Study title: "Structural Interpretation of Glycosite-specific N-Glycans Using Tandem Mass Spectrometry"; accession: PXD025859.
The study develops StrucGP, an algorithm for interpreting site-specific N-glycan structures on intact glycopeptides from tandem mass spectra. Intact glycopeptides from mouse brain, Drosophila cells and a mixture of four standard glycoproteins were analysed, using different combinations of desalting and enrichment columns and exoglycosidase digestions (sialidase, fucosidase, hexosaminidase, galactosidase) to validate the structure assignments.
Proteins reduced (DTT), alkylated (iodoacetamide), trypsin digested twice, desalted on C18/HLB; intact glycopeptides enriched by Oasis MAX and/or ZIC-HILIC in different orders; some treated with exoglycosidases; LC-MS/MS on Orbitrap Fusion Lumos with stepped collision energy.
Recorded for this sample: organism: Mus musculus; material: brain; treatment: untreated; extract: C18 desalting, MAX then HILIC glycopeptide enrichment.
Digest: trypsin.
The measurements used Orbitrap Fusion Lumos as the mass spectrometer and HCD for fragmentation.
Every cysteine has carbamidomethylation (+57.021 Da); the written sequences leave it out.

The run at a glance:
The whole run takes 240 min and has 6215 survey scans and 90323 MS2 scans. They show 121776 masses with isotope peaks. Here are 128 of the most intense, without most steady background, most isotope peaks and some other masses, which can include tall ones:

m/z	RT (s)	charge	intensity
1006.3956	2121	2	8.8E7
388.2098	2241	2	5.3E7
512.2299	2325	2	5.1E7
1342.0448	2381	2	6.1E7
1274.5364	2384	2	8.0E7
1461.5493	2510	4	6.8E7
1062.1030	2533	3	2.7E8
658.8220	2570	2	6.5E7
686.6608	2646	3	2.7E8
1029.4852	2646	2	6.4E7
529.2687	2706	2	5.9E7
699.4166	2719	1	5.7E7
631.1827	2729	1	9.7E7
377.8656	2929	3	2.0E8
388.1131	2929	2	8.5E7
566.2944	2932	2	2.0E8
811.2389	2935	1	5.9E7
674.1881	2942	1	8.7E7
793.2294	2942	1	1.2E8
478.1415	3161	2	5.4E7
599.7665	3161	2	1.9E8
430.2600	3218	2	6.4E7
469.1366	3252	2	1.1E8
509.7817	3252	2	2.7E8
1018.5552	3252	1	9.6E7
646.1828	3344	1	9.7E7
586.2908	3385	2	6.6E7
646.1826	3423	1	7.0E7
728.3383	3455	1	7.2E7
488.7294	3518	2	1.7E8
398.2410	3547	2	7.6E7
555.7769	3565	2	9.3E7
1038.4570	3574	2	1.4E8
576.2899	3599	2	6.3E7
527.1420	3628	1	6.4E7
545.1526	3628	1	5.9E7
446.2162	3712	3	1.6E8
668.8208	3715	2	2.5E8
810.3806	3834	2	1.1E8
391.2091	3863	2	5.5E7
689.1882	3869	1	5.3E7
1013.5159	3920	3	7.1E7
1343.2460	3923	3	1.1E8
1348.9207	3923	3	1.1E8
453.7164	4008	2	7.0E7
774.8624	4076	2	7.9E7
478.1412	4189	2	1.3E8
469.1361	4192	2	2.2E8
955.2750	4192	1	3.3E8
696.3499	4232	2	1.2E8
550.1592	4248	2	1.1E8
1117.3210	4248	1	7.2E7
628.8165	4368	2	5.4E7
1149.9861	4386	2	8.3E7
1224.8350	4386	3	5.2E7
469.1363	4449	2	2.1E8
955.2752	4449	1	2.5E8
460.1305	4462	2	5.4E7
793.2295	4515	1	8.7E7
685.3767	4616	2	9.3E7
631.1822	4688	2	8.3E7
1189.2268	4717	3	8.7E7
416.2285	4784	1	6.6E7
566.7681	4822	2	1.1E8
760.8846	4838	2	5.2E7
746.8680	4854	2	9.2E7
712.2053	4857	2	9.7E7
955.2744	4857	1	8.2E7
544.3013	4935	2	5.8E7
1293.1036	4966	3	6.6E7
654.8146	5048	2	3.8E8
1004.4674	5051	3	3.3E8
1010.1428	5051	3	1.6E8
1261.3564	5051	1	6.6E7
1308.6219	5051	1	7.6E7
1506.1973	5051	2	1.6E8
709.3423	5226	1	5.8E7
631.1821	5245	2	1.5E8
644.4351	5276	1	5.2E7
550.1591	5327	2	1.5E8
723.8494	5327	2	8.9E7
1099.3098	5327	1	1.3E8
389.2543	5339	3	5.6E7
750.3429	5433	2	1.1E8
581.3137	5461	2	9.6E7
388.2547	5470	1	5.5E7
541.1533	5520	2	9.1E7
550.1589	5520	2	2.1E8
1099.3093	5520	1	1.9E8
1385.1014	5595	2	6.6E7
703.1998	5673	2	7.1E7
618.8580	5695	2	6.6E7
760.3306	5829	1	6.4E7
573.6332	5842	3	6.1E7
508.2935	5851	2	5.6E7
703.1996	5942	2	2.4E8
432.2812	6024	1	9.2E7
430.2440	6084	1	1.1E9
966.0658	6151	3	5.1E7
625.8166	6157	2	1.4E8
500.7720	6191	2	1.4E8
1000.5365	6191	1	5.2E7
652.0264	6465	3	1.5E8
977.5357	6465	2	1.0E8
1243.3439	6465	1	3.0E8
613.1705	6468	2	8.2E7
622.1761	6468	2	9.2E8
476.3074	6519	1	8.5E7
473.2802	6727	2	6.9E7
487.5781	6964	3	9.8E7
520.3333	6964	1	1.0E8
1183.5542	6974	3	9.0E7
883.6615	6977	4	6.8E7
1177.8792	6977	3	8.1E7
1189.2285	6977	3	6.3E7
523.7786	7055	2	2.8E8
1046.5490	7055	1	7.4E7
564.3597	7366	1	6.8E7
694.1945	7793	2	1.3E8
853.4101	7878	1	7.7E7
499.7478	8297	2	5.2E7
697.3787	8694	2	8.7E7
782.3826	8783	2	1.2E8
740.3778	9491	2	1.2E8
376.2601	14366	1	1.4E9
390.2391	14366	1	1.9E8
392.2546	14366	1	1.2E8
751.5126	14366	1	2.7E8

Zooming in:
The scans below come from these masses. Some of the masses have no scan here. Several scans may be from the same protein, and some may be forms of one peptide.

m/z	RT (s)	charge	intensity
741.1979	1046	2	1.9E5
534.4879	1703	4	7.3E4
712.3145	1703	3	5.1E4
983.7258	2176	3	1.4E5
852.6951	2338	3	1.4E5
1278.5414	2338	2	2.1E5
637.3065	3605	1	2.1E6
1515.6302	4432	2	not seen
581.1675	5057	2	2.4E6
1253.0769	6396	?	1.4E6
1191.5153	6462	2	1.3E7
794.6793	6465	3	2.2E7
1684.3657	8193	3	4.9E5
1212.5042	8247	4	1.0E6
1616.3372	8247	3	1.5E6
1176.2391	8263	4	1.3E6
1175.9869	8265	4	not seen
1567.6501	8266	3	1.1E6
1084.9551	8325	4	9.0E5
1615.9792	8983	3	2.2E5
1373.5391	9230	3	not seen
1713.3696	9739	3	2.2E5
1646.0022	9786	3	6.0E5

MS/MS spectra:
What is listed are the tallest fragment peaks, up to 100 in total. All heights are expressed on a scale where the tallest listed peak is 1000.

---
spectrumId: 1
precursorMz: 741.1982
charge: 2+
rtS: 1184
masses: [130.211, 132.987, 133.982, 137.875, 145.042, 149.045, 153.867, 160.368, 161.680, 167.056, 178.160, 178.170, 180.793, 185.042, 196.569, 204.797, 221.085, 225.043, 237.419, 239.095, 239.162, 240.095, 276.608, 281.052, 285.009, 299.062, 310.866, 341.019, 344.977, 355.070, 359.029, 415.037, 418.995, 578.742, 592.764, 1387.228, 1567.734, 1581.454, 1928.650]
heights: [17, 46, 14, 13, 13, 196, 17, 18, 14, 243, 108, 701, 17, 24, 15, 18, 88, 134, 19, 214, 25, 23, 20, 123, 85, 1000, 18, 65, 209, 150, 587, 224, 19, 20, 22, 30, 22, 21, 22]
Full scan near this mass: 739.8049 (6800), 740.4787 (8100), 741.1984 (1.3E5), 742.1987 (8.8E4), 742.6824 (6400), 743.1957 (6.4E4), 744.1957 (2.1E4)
Top candidate: none found

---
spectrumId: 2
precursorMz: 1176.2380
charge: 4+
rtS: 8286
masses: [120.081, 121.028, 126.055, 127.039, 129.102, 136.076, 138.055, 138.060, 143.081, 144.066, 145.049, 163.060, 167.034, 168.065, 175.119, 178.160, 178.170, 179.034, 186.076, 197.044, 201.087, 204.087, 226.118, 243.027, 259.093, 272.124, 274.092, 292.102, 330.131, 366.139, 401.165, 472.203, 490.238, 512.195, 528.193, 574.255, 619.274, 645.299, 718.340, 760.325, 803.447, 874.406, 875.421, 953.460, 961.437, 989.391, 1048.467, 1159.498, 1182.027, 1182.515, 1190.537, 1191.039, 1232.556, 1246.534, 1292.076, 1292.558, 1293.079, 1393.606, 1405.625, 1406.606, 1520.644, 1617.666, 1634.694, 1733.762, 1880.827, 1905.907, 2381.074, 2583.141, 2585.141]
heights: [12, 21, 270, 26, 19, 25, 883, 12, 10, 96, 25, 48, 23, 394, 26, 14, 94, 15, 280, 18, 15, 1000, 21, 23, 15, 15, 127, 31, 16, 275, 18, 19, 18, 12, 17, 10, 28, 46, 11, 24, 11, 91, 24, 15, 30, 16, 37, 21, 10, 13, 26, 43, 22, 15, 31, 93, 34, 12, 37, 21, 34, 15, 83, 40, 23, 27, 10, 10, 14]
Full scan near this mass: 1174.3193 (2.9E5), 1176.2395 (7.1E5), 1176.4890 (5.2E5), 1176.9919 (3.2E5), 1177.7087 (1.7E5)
Top candidate: FKLDWLGNCSGLNDDSYGYR carrying about 2321 Da of N-glycan of unsettled composition, taking the precursor as the M+1 isotope peak, probable, 90%
Peak assignments: 175.119 y1, 645.299 y5, 760.325 y6, 989.391 y8, 1159.498 y10, 1246.534 y11, 803.447 b6, 138.055 ox HexNAc fragment, 144.066 ox HexNAc fragment, 168.065 ox HexNAc-2H2O, 186.076 ox HexNAc-H2O, 204.087 ox HexNAc, 366.139 ox HexHexNAc, 512.195 ox HexHexNAcFuc, 528.193 ox Hex2HexNAc, 1190.537 Y0^2, 1292.076 Y1^2, 1393.606 Y2^2, 2583.141 Y1, 120.081 imm(F), 136.076 imm(Y), 1191.039 Y0^2 isotope

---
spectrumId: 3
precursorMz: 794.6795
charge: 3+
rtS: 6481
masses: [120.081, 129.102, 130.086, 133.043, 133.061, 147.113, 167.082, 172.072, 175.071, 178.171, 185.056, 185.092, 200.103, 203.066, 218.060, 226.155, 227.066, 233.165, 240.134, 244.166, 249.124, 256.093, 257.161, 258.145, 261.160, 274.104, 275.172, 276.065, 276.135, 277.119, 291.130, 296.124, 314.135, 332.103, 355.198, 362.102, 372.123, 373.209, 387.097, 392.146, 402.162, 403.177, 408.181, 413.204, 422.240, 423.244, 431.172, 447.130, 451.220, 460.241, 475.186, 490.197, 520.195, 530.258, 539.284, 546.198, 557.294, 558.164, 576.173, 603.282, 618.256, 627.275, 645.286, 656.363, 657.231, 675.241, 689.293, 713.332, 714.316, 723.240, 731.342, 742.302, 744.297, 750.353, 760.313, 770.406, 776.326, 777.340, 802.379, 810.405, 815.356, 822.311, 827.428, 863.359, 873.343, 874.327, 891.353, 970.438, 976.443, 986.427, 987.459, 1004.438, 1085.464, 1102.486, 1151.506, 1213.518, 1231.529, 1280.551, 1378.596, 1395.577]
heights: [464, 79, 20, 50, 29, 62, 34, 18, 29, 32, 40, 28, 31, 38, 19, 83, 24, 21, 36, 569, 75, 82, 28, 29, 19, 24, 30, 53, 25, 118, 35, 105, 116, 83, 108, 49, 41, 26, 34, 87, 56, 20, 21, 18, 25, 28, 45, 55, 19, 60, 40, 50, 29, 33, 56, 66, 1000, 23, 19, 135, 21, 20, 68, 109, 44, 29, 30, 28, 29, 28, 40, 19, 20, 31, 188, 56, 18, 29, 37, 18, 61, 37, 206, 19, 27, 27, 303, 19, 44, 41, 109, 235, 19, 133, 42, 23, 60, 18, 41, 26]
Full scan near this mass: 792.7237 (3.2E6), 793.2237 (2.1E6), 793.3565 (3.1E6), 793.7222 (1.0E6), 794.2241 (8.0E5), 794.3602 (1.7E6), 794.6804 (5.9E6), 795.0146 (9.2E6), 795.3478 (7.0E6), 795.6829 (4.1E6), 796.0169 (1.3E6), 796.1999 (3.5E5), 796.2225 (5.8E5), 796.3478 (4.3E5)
Top candidate: DSAQKDDMIFEDCGNVPSEPK, secure, 99%
Peak assignments: 147.113 y1, 244.166 y2, 373.209 y3, 460.241 y4, 557.294 y5, 656.363 y6, 770.406 y7, 827.428 y8, 987.459 y9, 1102.486 y10, 1231.529 y11, 1378.596 y12, 203.066 b2, 274.104 b3, 402.162 b4, 530.258 b5, 645.286 b6, 760.313 b7, 891.353 b8, 1004.438 b9, 1151.506 b10, 1280.551 b11, 1395.577 b12, 129.102 y1-H2O, 130.086 y1-NH3, 226.155 y2-H2O, 355.198 y3-H2O, 539.284 y5-H2O, 810.405 y8-NH3, 970.438 y9-NH3, 1085.464 y10-NH3, 1213.518 y11-H2O, 185.056 b2-H2O, 256.093 b3-H2O, 627.275 b6-H2O, 742.302 b7-H2O, 873.343 b8-H2O, 874.327 b8-NH3, 986.427 b9-H2O, 689.293 b12-H2O^2, 175.071 a2, 863.359 a8, 976.443 a9, 167.082 int PS-H2O, 172.072 int GN, 185.092 int PS, 200.103 int AQ, 218.060 int CG, 233.165 int IF-CO, 249.124 int FE-CO, 257.161 int QK, 261.160 int IF, 276.065 int DC, 277.119 int FE, 296.124 int PSE-H2O, 314.135 int PSE, 332.103 int CGN, 362.102 int DDM, 392.146 int FED, 413.204 int VPSE, 431.172 int CGNV, 447.130 int DCGN, 475.186 int DDMI, 490.197 int KDDM, 120.081 imm(F), 133.043 imm(C(cam))

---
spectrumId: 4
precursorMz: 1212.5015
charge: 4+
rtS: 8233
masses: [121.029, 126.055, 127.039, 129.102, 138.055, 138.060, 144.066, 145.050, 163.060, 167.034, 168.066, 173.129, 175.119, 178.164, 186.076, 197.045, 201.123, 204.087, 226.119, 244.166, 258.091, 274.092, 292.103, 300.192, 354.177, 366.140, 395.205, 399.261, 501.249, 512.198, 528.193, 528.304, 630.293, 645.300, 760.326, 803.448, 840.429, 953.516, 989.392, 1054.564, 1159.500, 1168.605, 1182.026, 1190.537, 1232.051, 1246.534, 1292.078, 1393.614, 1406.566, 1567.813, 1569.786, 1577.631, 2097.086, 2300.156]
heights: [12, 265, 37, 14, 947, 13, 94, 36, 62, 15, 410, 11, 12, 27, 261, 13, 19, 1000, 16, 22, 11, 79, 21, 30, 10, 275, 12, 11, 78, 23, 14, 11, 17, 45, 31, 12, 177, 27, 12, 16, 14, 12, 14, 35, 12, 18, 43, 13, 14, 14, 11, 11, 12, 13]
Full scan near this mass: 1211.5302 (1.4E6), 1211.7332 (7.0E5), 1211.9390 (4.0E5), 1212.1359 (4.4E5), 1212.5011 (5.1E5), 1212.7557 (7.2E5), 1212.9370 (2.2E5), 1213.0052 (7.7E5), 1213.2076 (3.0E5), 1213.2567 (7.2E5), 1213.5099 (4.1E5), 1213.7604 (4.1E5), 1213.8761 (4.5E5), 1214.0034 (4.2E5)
Top candidate: FKLDWLGN(HexNAc6Hex5Fuc1NeuAc1)CSGLNDDSYGYR picked at isotope +1, probable, 90%
Peak assignments: 175.119 y1, 395.205 y3, 645.300 y5, 760.326 y6, 989.392 y8, 1159.500 y10, 1246.534 y11, 1406.566 y12, 1577.631 y14, 803.448 b6, 138.055 ox HexNAc fragment, 144.066 ox HexNAc fragment, 168.066 ox HexNAc-2H2O, 186.076 ox HexNAc-H2O, 204.087 ox HexNAc, 274.092 ox NeuAc-H2O, 292.103 ox NeuAc, 366.140 ox HexHexNAc, 512.198 ox HexHexNAcFuc, 528.193 ox Hex2HexNAc, 1190.537 Y0^2, 1292.078 Y1^2, 1393.614 Y2^2

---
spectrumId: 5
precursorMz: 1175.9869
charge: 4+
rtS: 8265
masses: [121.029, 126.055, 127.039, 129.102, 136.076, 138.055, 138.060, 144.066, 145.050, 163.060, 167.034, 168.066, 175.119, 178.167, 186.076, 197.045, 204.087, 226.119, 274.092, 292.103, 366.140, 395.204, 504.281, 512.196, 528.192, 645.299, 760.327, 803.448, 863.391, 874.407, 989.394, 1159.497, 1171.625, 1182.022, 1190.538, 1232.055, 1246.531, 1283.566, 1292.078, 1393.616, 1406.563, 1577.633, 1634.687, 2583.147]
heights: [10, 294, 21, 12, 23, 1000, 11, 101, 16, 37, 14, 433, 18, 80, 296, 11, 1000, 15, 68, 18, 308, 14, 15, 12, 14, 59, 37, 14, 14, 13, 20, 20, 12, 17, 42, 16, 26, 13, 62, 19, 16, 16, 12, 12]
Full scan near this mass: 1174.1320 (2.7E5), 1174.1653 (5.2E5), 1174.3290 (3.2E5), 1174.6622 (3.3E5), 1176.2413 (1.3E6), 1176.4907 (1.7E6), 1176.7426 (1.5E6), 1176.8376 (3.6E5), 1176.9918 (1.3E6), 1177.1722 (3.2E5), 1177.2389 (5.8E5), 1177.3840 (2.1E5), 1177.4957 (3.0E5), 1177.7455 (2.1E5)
Top candidate: FKLDWLGNCSGLNDDSYGYR, glycosylated (about 2321 Da of glycan, composition uncertain), probable, 90%
Peak assignments: 175.119 y1, 395.204 y3, 645.299 y5, 760.327 y6, 989.394 y8, 1159.497 y10, 1246.531 y11, 1406.563 y12, 1577.633 y14, 504.281 b4, 803.448 b6, 138.055 ox HexNAc fragment, 144.066 ox HexNAc fragment, 168.066 ox HexNAc-2H2O, 186.076 ox HexNAc-H2O, 204.087 ox HexNAc, 366.140 ox HexHexNAc, 512.196 ox HexHexNAcFuc, 528.192 ox Hex2HexNAc, 1190.538 Y0^2, 1292.078 Y1^2, 1393.616 Y2^2, 2583.147 Y1, 136.076 imm(Y)

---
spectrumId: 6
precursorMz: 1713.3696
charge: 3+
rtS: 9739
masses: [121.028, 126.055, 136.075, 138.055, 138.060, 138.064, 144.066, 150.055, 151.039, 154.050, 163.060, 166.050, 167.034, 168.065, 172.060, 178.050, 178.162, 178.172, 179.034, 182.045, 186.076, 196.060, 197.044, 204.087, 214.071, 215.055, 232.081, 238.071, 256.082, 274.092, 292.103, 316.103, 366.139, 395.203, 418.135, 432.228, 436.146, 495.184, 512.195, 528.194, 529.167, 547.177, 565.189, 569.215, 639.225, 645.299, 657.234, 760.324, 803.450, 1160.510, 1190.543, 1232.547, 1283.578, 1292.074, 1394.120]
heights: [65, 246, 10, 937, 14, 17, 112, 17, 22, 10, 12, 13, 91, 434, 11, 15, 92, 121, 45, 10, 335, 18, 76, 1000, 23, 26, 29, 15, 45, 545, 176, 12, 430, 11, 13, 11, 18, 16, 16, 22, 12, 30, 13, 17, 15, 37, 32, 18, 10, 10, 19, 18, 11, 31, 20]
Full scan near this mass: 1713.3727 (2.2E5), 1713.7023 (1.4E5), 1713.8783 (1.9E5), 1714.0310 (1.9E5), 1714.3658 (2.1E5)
Top candidate: FKLDWLGN(HexNAc6Hex5Fuc1NeuAc2)CSGLNDDSYGYR picked at isotope +1, probable, 90%
Peak assignments: 395.203 y3, 645.299 y5, 760.324 y6, 803.450 b6, 138.055 ox HexNAc fragment, 144.066 ox HexNAc fragment, 168.065 ox HexNAc-2H2O, 186.076 ox HexNAc-H2O, 204.087 ox HexNAc, 274.092 ox NeuAc-H2O, 292.103 ox NeuAc, 366.139 ox HexHexNAc, 512.195 ox HexHexNAcFuc, 528.194 ox Hex2HexNAc, 657.234 ox HexHexNAcNeuAc, 1190.543 Y0^2, 1292.074 Y1^2, 136.075 imm(Y)

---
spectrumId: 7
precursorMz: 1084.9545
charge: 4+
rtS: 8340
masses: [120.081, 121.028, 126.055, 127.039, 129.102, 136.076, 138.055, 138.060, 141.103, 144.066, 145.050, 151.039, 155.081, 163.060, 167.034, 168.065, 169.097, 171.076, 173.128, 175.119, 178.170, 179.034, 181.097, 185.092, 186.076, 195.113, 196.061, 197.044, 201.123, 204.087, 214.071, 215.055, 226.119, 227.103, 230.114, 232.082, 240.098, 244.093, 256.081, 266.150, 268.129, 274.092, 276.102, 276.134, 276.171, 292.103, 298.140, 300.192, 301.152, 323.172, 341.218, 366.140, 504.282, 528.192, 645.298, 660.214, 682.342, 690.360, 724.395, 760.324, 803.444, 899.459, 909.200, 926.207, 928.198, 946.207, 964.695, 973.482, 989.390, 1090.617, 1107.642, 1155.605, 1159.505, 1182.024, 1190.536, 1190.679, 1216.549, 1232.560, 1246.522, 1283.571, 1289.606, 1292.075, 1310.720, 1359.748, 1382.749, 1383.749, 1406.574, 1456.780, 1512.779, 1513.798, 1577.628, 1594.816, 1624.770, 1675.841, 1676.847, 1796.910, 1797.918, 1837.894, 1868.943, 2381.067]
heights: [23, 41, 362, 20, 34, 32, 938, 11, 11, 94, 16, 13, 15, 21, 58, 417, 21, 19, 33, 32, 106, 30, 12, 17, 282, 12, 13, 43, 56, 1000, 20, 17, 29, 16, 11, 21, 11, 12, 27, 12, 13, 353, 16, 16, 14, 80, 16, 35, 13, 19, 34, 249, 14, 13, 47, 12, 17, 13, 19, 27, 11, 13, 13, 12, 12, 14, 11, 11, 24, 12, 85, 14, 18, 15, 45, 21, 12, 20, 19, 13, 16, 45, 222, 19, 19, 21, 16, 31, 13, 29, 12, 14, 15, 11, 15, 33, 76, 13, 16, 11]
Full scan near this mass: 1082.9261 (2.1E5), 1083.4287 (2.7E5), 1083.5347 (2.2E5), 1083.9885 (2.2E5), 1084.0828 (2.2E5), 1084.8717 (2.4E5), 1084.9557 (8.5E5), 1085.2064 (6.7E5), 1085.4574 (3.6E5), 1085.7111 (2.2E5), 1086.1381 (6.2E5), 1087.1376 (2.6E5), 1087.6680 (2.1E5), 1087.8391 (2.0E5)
Top candidate: FKLDWLGN(HexNAc5Hex4NeuAc1)CSGLNDDSYGYR picked at isotope +2, probable, 90%
Peak assignments: 175.119 y1, 645.298 y5, 760.324 y6, 989.390 y8, 1159.505 y10, 1246.522 y11, 1406.574 y12, 1577.628 y14, 276.171 b2, 504.282 b4, 690.360 b5, 803.444 b6, 138.055 ox HexNAc fragment, 144.066 ox HexNAc fragment, 168.065 ox HexNAc-2H2O, 186.076 ox HexNAc-H2O, 204.087 ox HexNAc, 274.092 ox NeuAc-H2O, 292.103 ox NeuAc, 366.140 ox HexHexNAc, 528.192 ox Hex2HexNAc, 1190.536 Y0^2, 1292.075 Y1^2, 120.081 imm(F), 136.076 imm(Y)

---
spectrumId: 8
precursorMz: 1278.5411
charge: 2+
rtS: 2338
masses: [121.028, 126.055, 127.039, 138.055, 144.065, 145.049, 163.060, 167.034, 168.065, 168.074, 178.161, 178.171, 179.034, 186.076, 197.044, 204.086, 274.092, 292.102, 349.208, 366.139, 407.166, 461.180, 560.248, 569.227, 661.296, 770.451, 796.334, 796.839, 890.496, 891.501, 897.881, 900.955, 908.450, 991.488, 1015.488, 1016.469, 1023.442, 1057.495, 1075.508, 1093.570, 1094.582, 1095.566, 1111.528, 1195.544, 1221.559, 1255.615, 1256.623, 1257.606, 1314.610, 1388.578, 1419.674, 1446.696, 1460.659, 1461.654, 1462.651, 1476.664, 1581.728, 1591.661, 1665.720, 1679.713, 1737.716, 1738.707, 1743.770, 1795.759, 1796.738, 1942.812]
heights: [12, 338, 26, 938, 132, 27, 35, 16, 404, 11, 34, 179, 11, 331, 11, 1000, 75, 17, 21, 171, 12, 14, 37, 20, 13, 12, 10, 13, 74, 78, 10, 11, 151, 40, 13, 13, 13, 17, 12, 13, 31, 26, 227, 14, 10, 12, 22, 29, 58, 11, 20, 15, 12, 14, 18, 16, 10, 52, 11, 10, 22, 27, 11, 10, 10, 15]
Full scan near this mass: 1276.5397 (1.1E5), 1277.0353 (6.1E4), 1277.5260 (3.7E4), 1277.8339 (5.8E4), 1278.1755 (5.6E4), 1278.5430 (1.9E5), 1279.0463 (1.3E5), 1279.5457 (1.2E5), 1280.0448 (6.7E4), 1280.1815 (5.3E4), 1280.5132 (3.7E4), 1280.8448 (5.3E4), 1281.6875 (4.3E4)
Top candidate: SCVNVTTK plus an N-glycan near 1648 Da; its composition is open, probable, 90%
Peak assignments: 349.208 y3, 461.180 b4, 560.248 b5, 661.296 b6, 138.055 ox HexNAc fragment, 144.065 ox HexNAc fragment, 168.065 ox HexNAc-2H2O, 186.076 ox HexNAc-H2O, 204.086 ox HexNAc, 366.139 ox HexHexNAc, 908.450 Y0, 1111.528 Y1, 1257.606 Y1+Fuc, 1314.610 Y2, 1460.659 Y2+Fuc, 1476.664 Y3, 1461.654 Y2+Fuc isotope, 1462.651 Y2+Fuc 2nd isotope

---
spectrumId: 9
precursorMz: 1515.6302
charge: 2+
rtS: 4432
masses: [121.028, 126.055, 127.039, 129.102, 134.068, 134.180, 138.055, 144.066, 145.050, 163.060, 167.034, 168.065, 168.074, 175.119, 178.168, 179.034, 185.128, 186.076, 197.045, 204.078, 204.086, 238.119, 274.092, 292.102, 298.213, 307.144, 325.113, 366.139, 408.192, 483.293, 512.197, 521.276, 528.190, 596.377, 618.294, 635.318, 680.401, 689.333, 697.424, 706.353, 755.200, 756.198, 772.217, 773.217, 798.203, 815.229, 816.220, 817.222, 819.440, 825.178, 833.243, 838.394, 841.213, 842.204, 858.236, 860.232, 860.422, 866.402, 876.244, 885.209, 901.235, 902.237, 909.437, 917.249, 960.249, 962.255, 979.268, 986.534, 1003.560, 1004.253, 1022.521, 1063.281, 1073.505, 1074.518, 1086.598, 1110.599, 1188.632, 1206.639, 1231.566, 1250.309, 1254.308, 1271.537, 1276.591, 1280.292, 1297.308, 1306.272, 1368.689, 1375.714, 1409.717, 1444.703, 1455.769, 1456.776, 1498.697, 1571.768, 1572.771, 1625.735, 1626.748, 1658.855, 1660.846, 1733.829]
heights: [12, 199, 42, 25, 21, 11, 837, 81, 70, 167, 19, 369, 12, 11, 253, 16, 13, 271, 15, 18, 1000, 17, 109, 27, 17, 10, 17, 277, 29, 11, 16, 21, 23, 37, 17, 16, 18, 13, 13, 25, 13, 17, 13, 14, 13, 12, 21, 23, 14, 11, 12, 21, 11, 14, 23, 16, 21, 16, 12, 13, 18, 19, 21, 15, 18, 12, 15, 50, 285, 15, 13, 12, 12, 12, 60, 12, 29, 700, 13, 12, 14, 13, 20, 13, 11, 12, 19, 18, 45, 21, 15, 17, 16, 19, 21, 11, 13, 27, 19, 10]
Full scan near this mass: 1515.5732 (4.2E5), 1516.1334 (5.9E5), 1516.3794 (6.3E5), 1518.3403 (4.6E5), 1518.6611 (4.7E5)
Top candidate: AIIANLTCK carrying about 2027 Da of N-glycan of unsettled composition, probable, 90%
Peak assignments: 307.144 y2, 408.192 y3, 521.276 y4, 635.318 y5, 706.353 y6, 819.440 y7, 185.128 b2, 298.213 b3, 483.293 b5, 596.377 b6, 697.424 b7, 129.102 y1-H2O, 618.294 y5-NH3, 689.333 y6-NH3, 680.401 b7-NH3, 138.055 ox HexNAc fragment, 144.066 ox HexNAc fragment, 168.065 ox HexNAc-2H2O, 186.076 ox HexNAc-H2O, 204.086 ox HexNAc, 366.139 ox HexHexNAc, 528.190 ox Hex2HexNAc, 1003.560 Y0, 1206.639 Y1, 1409.717 Y2, 1571.768 Y3, 1733.829 Y4, 1572.771 Y3 isotope

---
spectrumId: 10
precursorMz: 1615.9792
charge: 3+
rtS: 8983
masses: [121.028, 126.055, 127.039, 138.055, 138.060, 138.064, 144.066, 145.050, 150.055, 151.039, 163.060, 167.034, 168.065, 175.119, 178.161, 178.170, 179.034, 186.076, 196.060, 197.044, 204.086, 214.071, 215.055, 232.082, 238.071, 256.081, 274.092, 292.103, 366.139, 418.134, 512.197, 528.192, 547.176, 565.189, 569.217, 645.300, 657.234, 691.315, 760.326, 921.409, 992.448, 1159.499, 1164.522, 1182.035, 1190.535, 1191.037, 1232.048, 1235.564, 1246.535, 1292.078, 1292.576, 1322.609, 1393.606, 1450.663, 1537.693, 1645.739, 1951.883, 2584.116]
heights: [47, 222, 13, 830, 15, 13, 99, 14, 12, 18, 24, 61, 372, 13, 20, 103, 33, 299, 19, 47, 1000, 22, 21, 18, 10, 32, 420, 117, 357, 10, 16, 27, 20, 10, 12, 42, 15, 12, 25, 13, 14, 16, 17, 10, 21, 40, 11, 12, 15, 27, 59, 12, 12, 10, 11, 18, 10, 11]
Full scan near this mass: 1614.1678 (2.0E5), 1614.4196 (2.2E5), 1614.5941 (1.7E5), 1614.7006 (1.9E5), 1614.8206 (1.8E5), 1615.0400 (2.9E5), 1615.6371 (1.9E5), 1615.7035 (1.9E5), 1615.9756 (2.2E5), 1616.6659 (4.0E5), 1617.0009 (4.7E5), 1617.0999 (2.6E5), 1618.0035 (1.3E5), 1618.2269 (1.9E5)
Top candidate: FKLDWLGN(HexNAc2Hex10Fuc1NeuAc1)CSGLNDDSYGYR picked at isotope +2, probable, 90%
Peak assignments: 175.119 y1, 645.300 y5, 760.326 y6, 1159.499 y10, 1246.535 y11, 138.055 ox HexNAc fragment, 144.066 ox HexNAc fragment, 168.065 ox HexNAc-2H2O, 186.076 ox HexNAc-H2O, 204.086 ox HexNAc, 274.092 ox NeuAc-H2O, 292.103 ox NeuAc, 366.139 ox HexHexNAc, 512.197 ox HexHexNAcFuc, 528.192 ox Hex2HexNAc, 657.234 ox HexHexNAcNeuAc, 1190.535 Y0^2, 1292.078 Y1^2, 1393.606 Y2^2, 1191.037 Y0^2 isotope, 1292.576 Y1^2 isotope

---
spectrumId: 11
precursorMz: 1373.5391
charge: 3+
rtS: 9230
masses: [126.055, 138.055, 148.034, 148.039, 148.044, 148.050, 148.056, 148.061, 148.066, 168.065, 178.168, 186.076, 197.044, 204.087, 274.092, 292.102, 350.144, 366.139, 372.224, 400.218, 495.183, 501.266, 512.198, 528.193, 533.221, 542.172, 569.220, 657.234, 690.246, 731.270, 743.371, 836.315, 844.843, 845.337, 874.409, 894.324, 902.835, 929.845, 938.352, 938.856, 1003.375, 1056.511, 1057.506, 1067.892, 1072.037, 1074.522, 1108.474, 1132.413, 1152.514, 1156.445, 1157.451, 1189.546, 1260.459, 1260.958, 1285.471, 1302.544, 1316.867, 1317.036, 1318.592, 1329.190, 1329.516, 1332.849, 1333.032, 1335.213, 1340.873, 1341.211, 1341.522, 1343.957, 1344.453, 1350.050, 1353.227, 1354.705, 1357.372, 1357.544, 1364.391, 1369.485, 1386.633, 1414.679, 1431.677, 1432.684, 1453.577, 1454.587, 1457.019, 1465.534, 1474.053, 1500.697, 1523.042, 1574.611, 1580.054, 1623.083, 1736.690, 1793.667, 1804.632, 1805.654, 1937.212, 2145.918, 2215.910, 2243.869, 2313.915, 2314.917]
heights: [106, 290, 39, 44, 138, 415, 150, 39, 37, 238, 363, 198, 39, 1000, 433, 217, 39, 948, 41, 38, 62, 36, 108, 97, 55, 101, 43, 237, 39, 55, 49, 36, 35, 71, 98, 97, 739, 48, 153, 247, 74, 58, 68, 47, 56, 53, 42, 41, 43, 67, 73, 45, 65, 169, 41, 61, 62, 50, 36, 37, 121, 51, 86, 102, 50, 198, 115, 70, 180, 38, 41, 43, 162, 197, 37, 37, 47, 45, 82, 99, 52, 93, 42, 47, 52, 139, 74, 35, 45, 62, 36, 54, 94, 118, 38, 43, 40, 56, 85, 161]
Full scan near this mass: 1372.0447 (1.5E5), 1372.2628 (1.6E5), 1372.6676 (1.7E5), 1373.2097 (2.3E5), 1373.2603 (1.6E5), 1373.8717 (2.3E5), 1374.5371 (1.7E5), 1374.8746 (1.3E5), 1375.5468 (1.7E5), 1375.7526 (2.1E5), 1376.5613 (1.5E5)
Top candidate: AASGITNQMSIDELS(ph)PCEEEAPS(ph)SPAEDEHNQN(deam)GNLD picked at isotope +1, favoured, 70% / AASGITNQMSIDELS(ph)PCEEEAPS(ph)SPAEDEHNQNGN(deam)LD picked at isotope +1, outside chance, 10%
Peak assignments (best match): 533.221 y5, 1156.445 y10, 1453.577 y13, 902.835 y16^2, 938.352 y17^2, 1260.459 y22^2, 1343.957 y23^2, 400.218 b5, 501.266 b6, 743.371 b8, 874.409 b9, 1074.522 b11, 1189.546 b12, 1318.592 b13, 1431.677 b14, 2313.915 b21, 894.324 y16-NH3^2, 929.845 y17-NH3^2, 1056.511 b11-H2O, 1057.506 b11-NH3, 1500.697 b15-H3PO4, 372.224 a5, 938.856 y17^2 isotope, 1157.451 y10 isotope, 1260.958 y22^2 isotope, 1344.453 y23^2 isotope, 1432.684 b14 isotope, 1454.587 y13 isotope, 2314.917 b21 isotope

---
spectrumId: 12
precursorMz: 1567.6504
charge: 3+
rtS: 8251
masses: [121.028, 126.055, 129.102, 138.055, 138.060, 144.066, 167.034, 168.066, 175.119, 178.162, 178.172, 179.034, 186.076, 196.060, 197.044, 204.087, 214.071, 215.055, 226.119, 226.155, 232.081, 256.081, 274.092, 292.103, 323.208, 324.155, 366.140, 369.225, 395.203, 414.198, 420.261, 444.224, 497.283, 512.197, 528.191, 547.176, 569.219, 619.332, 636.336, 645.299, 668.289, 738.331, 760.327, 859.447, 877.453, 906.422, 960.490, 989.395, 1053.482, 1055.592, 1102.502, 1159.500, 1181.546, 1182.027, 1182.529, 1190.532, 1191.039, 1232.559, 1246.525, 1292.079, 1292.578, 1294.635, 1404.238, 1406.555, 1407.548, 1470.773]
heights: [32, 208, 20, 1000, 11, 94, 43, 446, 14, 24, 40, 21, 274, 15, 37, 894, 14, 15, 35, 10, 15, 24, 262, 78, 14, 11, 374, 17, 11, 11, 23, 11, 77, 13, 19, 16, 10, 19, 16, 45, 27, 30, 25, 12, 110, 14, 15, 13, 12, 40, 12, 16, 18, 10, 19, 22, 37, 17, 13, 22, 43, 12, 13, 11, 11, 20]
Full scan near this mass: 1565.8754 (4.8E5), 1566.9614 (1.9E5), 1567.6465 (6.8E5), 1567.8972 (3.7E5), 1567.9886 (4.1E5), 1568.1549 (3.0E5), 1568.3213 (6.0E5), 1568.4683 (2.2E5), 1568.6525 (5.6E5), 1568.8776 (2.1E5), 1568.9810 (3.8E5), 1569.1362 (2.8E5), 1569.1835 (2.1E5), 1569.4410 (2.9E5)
Top candidate: FKLDWLGNCSGLNDDSYGYR, glycosylated (about 2321 Da of glycan, composition uncertain), probable, 90%
Peak assignments: 175.119 y1, 395.203 y3, 645.299 y5, 760.327 y6, 989.395 y8, 1159.500 y10, 1246.525 y11, 1406.555 y12, 138.055 ox HexNAc fragment, 144.066 ox HexNAc fragment, 168.066 ox HexNAc-2H2O, 186.076 ox HexNAc-H2O, 204.087 ox HexNAc, 366.140 ox HexHexNAc, 512.197 ox HexHexNAcFuc, 528.191 ox Hex2HexNAc, 1190.532 Y0^2, 1292.079 Y1^2, 1191.039 Y0^2 isotope, 1292.578 Y1^2 isotope, 1407.548 y12 isotope

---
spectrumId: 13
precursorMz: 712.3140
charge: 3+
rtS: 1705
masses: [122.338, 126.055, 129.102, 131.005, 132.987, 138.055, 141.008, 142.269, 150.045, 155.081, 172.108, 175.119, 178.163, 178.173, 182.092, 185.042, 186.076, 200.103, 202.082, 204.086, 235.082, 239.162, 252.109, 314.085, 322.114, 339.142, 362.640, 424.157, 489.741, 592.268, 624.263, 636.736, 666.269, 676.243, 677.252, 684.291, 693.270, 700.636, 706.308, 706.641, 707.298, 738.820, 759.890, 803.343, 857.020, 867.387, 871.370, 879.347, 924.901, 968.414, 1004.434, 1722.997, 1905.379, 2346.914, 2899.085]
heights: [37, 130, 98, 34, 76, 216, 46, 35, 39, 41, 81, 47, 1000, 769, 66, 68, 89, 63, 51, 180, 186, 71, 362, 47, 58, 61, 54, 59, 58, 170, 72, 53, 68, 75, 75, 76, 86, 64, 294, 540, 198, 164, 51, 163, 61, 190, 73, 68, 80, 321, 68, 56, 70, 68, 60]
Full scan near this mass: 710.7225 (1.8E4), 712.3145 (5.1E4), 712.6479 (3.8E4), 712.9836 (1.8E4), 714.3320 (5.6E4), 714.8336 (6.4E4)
Top candidate: QASDKEERPSQGDDSENSR, secure, 99%
Peak assignments: 175.119 y1, 592.268 y5, 707.298 y6, 879.347 y8, 738.820 y13^2, 803.343 y14^2, 867.387 y15^2, 924.901 y16^2, 968.414 y17^2, 200.103 b2, 182.092 b2-H2O, 871.370 b16-H2O^2, 172.108 a2, 706.308 parent-H2O^3, 706.641 parent-NH3^3

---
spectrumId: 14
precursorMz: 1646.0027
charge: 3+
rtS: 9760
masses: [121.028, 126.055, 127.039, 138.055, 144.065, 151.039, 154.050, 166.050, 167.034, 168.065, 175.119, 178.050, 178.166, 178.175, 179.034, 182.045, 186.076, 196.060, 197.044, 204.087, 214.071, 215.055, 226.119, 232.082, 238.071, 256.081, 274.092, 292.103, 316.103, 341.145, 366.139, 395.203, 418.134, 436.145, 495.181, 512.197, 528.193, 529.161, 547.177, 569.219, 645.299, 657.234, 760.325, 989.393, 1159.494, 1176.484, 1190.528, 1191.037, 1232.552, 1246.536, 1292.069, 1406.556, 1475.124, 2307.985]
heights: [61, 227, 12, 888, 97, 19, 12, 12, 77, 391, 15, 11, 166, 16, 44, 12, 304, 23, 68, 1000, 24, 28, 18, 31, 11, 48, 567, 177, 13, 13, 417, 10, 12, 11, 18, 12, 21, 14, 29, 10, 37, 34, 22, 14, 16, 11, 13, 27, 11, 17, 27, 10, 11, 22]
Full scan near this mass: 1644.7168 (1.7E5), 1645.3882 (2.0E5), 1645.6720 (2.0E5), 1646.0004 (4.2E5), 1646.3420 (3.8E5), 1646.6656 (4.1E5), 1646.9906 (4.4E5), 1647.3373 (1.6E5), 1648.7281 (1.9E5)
Top candidate: FKLDWLGN(HexNAc5Hex5Fuc1NeuAc2)CSGLNDDSYGYR picked at isotope +2, probable, 90%
Peak assignments: 175.119 y1, 395.203 y3, 645.299 y5, 760.325 y6, 989.393 y8, 1159.494 y10, 1246.536 y11, 1406.556 y12, 138.055 ox HexNAc fragment, 144.065 ox HexNAc fragment, 168.065 ox HexNAc-2H2O, 186.076 ox HexNAc-H2O, 204.087 ox HexNAc, 274.092 ox NeuAc-H2O, 292.103 ox NeuAc, 366.139 ox HexHexNAc, 512.197 ox HexHexNAcFuc, 528.193 ox Hex2HexNAc, 657.234 ox HexHexNAcNeuAc, 1190.528 Y0^2, 1292.069 Y1^2, 1191.037 Y0^2 isotope

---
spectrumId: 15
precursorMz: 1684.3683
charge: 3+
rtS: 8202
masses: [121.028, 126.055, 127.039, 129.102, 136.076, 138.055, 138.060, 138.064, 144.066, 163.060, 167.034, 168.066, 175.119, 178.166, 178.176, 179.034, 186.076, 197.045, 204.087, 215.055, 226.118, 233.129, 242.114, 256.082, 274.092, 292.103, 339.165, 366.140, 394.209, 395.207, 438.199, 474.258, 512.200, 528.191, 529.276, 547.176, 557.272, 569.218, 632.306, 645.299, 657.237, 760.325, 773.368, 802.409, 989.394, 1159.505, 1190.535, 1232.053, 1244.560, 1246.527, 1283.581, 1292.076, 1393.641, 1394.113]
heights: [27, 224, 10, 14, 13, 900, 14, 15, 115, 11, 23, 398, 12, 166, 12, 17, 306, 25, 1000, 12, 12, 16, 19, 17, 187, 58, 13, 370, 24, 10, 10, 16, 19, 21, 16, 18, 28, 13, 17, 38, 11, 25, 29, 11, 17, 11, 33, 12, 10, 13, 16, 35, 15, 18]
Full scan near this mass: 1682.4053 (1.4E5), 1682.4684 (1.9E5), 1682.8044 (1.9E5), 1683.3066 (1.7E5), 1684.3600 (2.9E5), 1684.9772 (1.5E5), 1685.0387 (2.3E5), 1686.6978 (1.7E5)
Top candidate: FKLDWLGNCSGLNDDSYGYR with an N-glycan of about 2670 Da, composition not settled, taking the precursor as the M+1 isotope peak, probable, 90%
Peak assignments: 175.119 y1, 395.207 y3, 645.299 y5, 760.325 y6, 989.394 y8, 1159.505 y10, 1246.527 y11, 138.055 ox HexNAc fragment, 144.066 ox HexNAc fragment, 168.066 ox HexNAc-2H2O, 186.076 ox HexNAc-H2O, 204.087 ox HexNAc, 366.140 ox HexHexNAc, 512.200 ox HexHexNAcFuc, 528.191 ox Hex2HexNAc, 1190.535 Y0^2, 1292.076 Y1^2, 136.076 imm(Y)

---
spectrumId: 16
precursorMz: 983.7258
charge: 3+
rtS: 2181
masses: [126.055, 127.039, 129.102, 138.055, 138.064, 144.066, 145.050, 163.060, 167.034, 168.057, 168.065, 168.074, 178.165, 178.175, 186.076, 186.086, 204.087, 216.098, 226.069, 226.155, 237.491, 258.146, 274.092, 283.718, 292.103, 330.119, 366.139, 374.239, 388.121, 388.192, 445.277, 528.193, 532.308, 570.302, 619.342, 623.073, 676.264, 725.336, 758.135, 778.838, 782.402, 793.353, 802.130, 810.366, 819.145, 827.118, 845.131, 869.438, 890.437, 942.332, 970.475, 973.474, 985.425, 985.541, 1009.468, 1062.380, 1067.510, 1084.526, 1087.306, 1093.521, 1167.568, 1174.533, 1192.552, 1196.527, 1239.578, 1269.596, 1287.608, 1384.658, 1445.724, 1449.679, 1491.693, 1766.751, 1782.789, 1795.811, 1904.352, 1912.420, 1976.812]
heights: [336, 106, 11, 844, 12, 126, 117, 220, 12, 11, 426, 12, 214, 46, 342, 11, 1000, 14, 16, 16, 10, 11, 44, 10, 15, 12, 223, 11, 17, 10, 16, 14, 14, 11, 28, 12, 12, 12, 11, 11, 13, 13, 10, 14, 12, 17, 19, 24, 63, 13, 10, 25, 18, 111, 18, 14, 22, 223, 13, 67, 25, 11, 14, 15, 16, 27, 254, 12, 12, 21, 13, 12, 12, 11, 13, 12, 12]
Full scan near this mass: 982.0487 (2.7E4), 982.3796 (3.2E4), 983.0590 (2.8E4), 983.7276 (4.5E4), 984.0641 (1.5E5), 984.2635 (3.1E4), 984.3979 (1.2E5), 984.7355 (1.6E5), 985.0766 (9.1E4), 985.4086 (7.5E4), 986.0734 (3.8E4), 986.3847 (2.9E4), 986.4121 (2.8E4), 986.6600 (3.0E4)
Top candidate: NTSYSSAVQK plus an N-glycan near 1865 Da; its composition is open, probable, 90%
Peak assignments: 374.239 y3, 445.277 y4, 532.308 y5, 619.342 y6, 782.402 y7, 869.438 y8, 970.475 y9, 216.098 b2, 810.366 b8, 129.102 y1-H2O, 258.146 y2-NH3, 138.055 ox HexNAc fragment, 144.066 ox HexNAc fragment, 168.065 ox HexNAc-2H2O, 186.076 ox HexNAc-H2O, 204.087 ox HexNAc, 366.139 ox HexHexNAc, 528.193 ox Hex2HexNAc, 1084.526 Y0, 1287.608 Y1

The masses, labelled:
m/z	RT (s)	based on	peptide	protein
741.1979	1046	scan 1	unlabelled	-
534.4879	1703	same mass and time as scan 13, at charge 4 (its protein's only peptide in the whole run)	QASDKEERPSQGDDSENSR	Afdn (rests on one peptide)
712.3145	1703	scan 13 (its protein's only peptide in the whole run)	QASDKEERPSQGDDSENSR	Afdn (rests on one peptide)
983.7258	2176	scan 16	NTSYSSAVQK, glycosylated (about 1865 Da of glycan, composition uncertain)	Adam23
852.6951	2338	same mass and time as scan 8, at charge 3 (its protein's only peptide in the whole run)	SCVNVTTK, glycosylated (about 1648 Da of glycan, composition uncertain)	Lrrn1 (rests on one peptide)
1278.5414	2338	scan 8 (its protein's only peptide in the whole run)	SCVNVTTK with an N-glycan of about 1648 Da, composition not settled	Lrrn1 (rests on one peptide)
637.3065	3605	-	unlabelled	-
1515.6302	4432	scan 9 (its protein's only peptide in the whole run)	AIIANLTCK plus an N-glycan near 2027 Da; its composition is open	Enpp2 (rests on one peptide)
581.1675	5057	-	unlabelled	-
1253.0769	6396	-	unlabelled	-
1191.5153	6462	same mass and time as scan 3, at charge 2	DSAQKDDMIFEDCGNVPSEPK	Atp1b1
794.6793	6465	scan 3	DSAQKDDMIFEDCGNVPSEPK	Atp1b1
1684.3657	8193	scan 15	FKLDWLGNCSGLNDDSYGYR, glycosylated (about 2670 Da of glycan, composition uncertain), taking the precursor as the M+1 isotope peak	Atp1b1
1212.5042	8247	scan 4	FKLDWLGN(HexNAc6Hex5Fuc1NeuAc1)CSGLNDDSYGYR picked at isotope +1	Atp1b1
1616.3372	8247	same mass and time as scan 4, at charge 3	FKLDWLGN(HexNAc6Hex5Fuc1NeuAc1)CSGLNDDSYGYR picked at isotope +1	Atp1b1
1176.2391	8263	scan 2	FKLDWLGNCSGLNDDSYGYR, glycosylated (about 2321 Da of glycan, composition uncertain), taking the precursor as the M+1 isotope peak	Atp1b1
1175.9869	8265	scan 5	FKLDWLGNCSGLNDDSYGYR plus an N-glycan near 2321 Da; its composition is open	Atp1b1
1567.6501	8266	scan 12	FKLDWLGNCSGLNDDSYGYR, glycosylated (about 2321 Da of glycan, composition uncertain)	Atp1b1
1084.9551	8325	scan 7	FKLDWLGN(HexNAc5Hex4NeuAc1)CSGLNDDSYGYR picked at isotope +2	Atp1b1
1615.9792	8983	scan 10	FKLDWLGN(HexNAc2Hex10Fuc1NeuAc1)CSGLNDDSYGYR picked at isotope +2	Atp1b1
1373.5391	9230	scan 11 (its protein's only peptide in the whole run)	AASGITNQMSIDELS(ph)PCEEEAPS(ph)SPAEDEHNQN(deam)GNLD picked at isotope +1 (uncertain)	Pde1b, if the peptide is right (rests on one peptide)
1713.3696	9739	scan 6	FKLDWLGN(HexNAc6Hex5Fuc1NeuAc2)CSGLNDDSYGYR picked at isotope +1	Atp1b1
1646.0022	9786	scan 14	FKLDWLGN(HexNAc5Hex5Fuc1NeuAc2)CSGLNDDSYGYR picked at isotope +2	Atp1b1

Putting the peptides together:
- Scans 2, 3, 4, 5, 6, 7, 10, 12, 14 and 15: 2 peptides of Sodium/potassium-transporting ATPase subunit beta-1 (Atp1b1, P14094). These scans cover residues 114-134 and 151-170 of its 304 residues.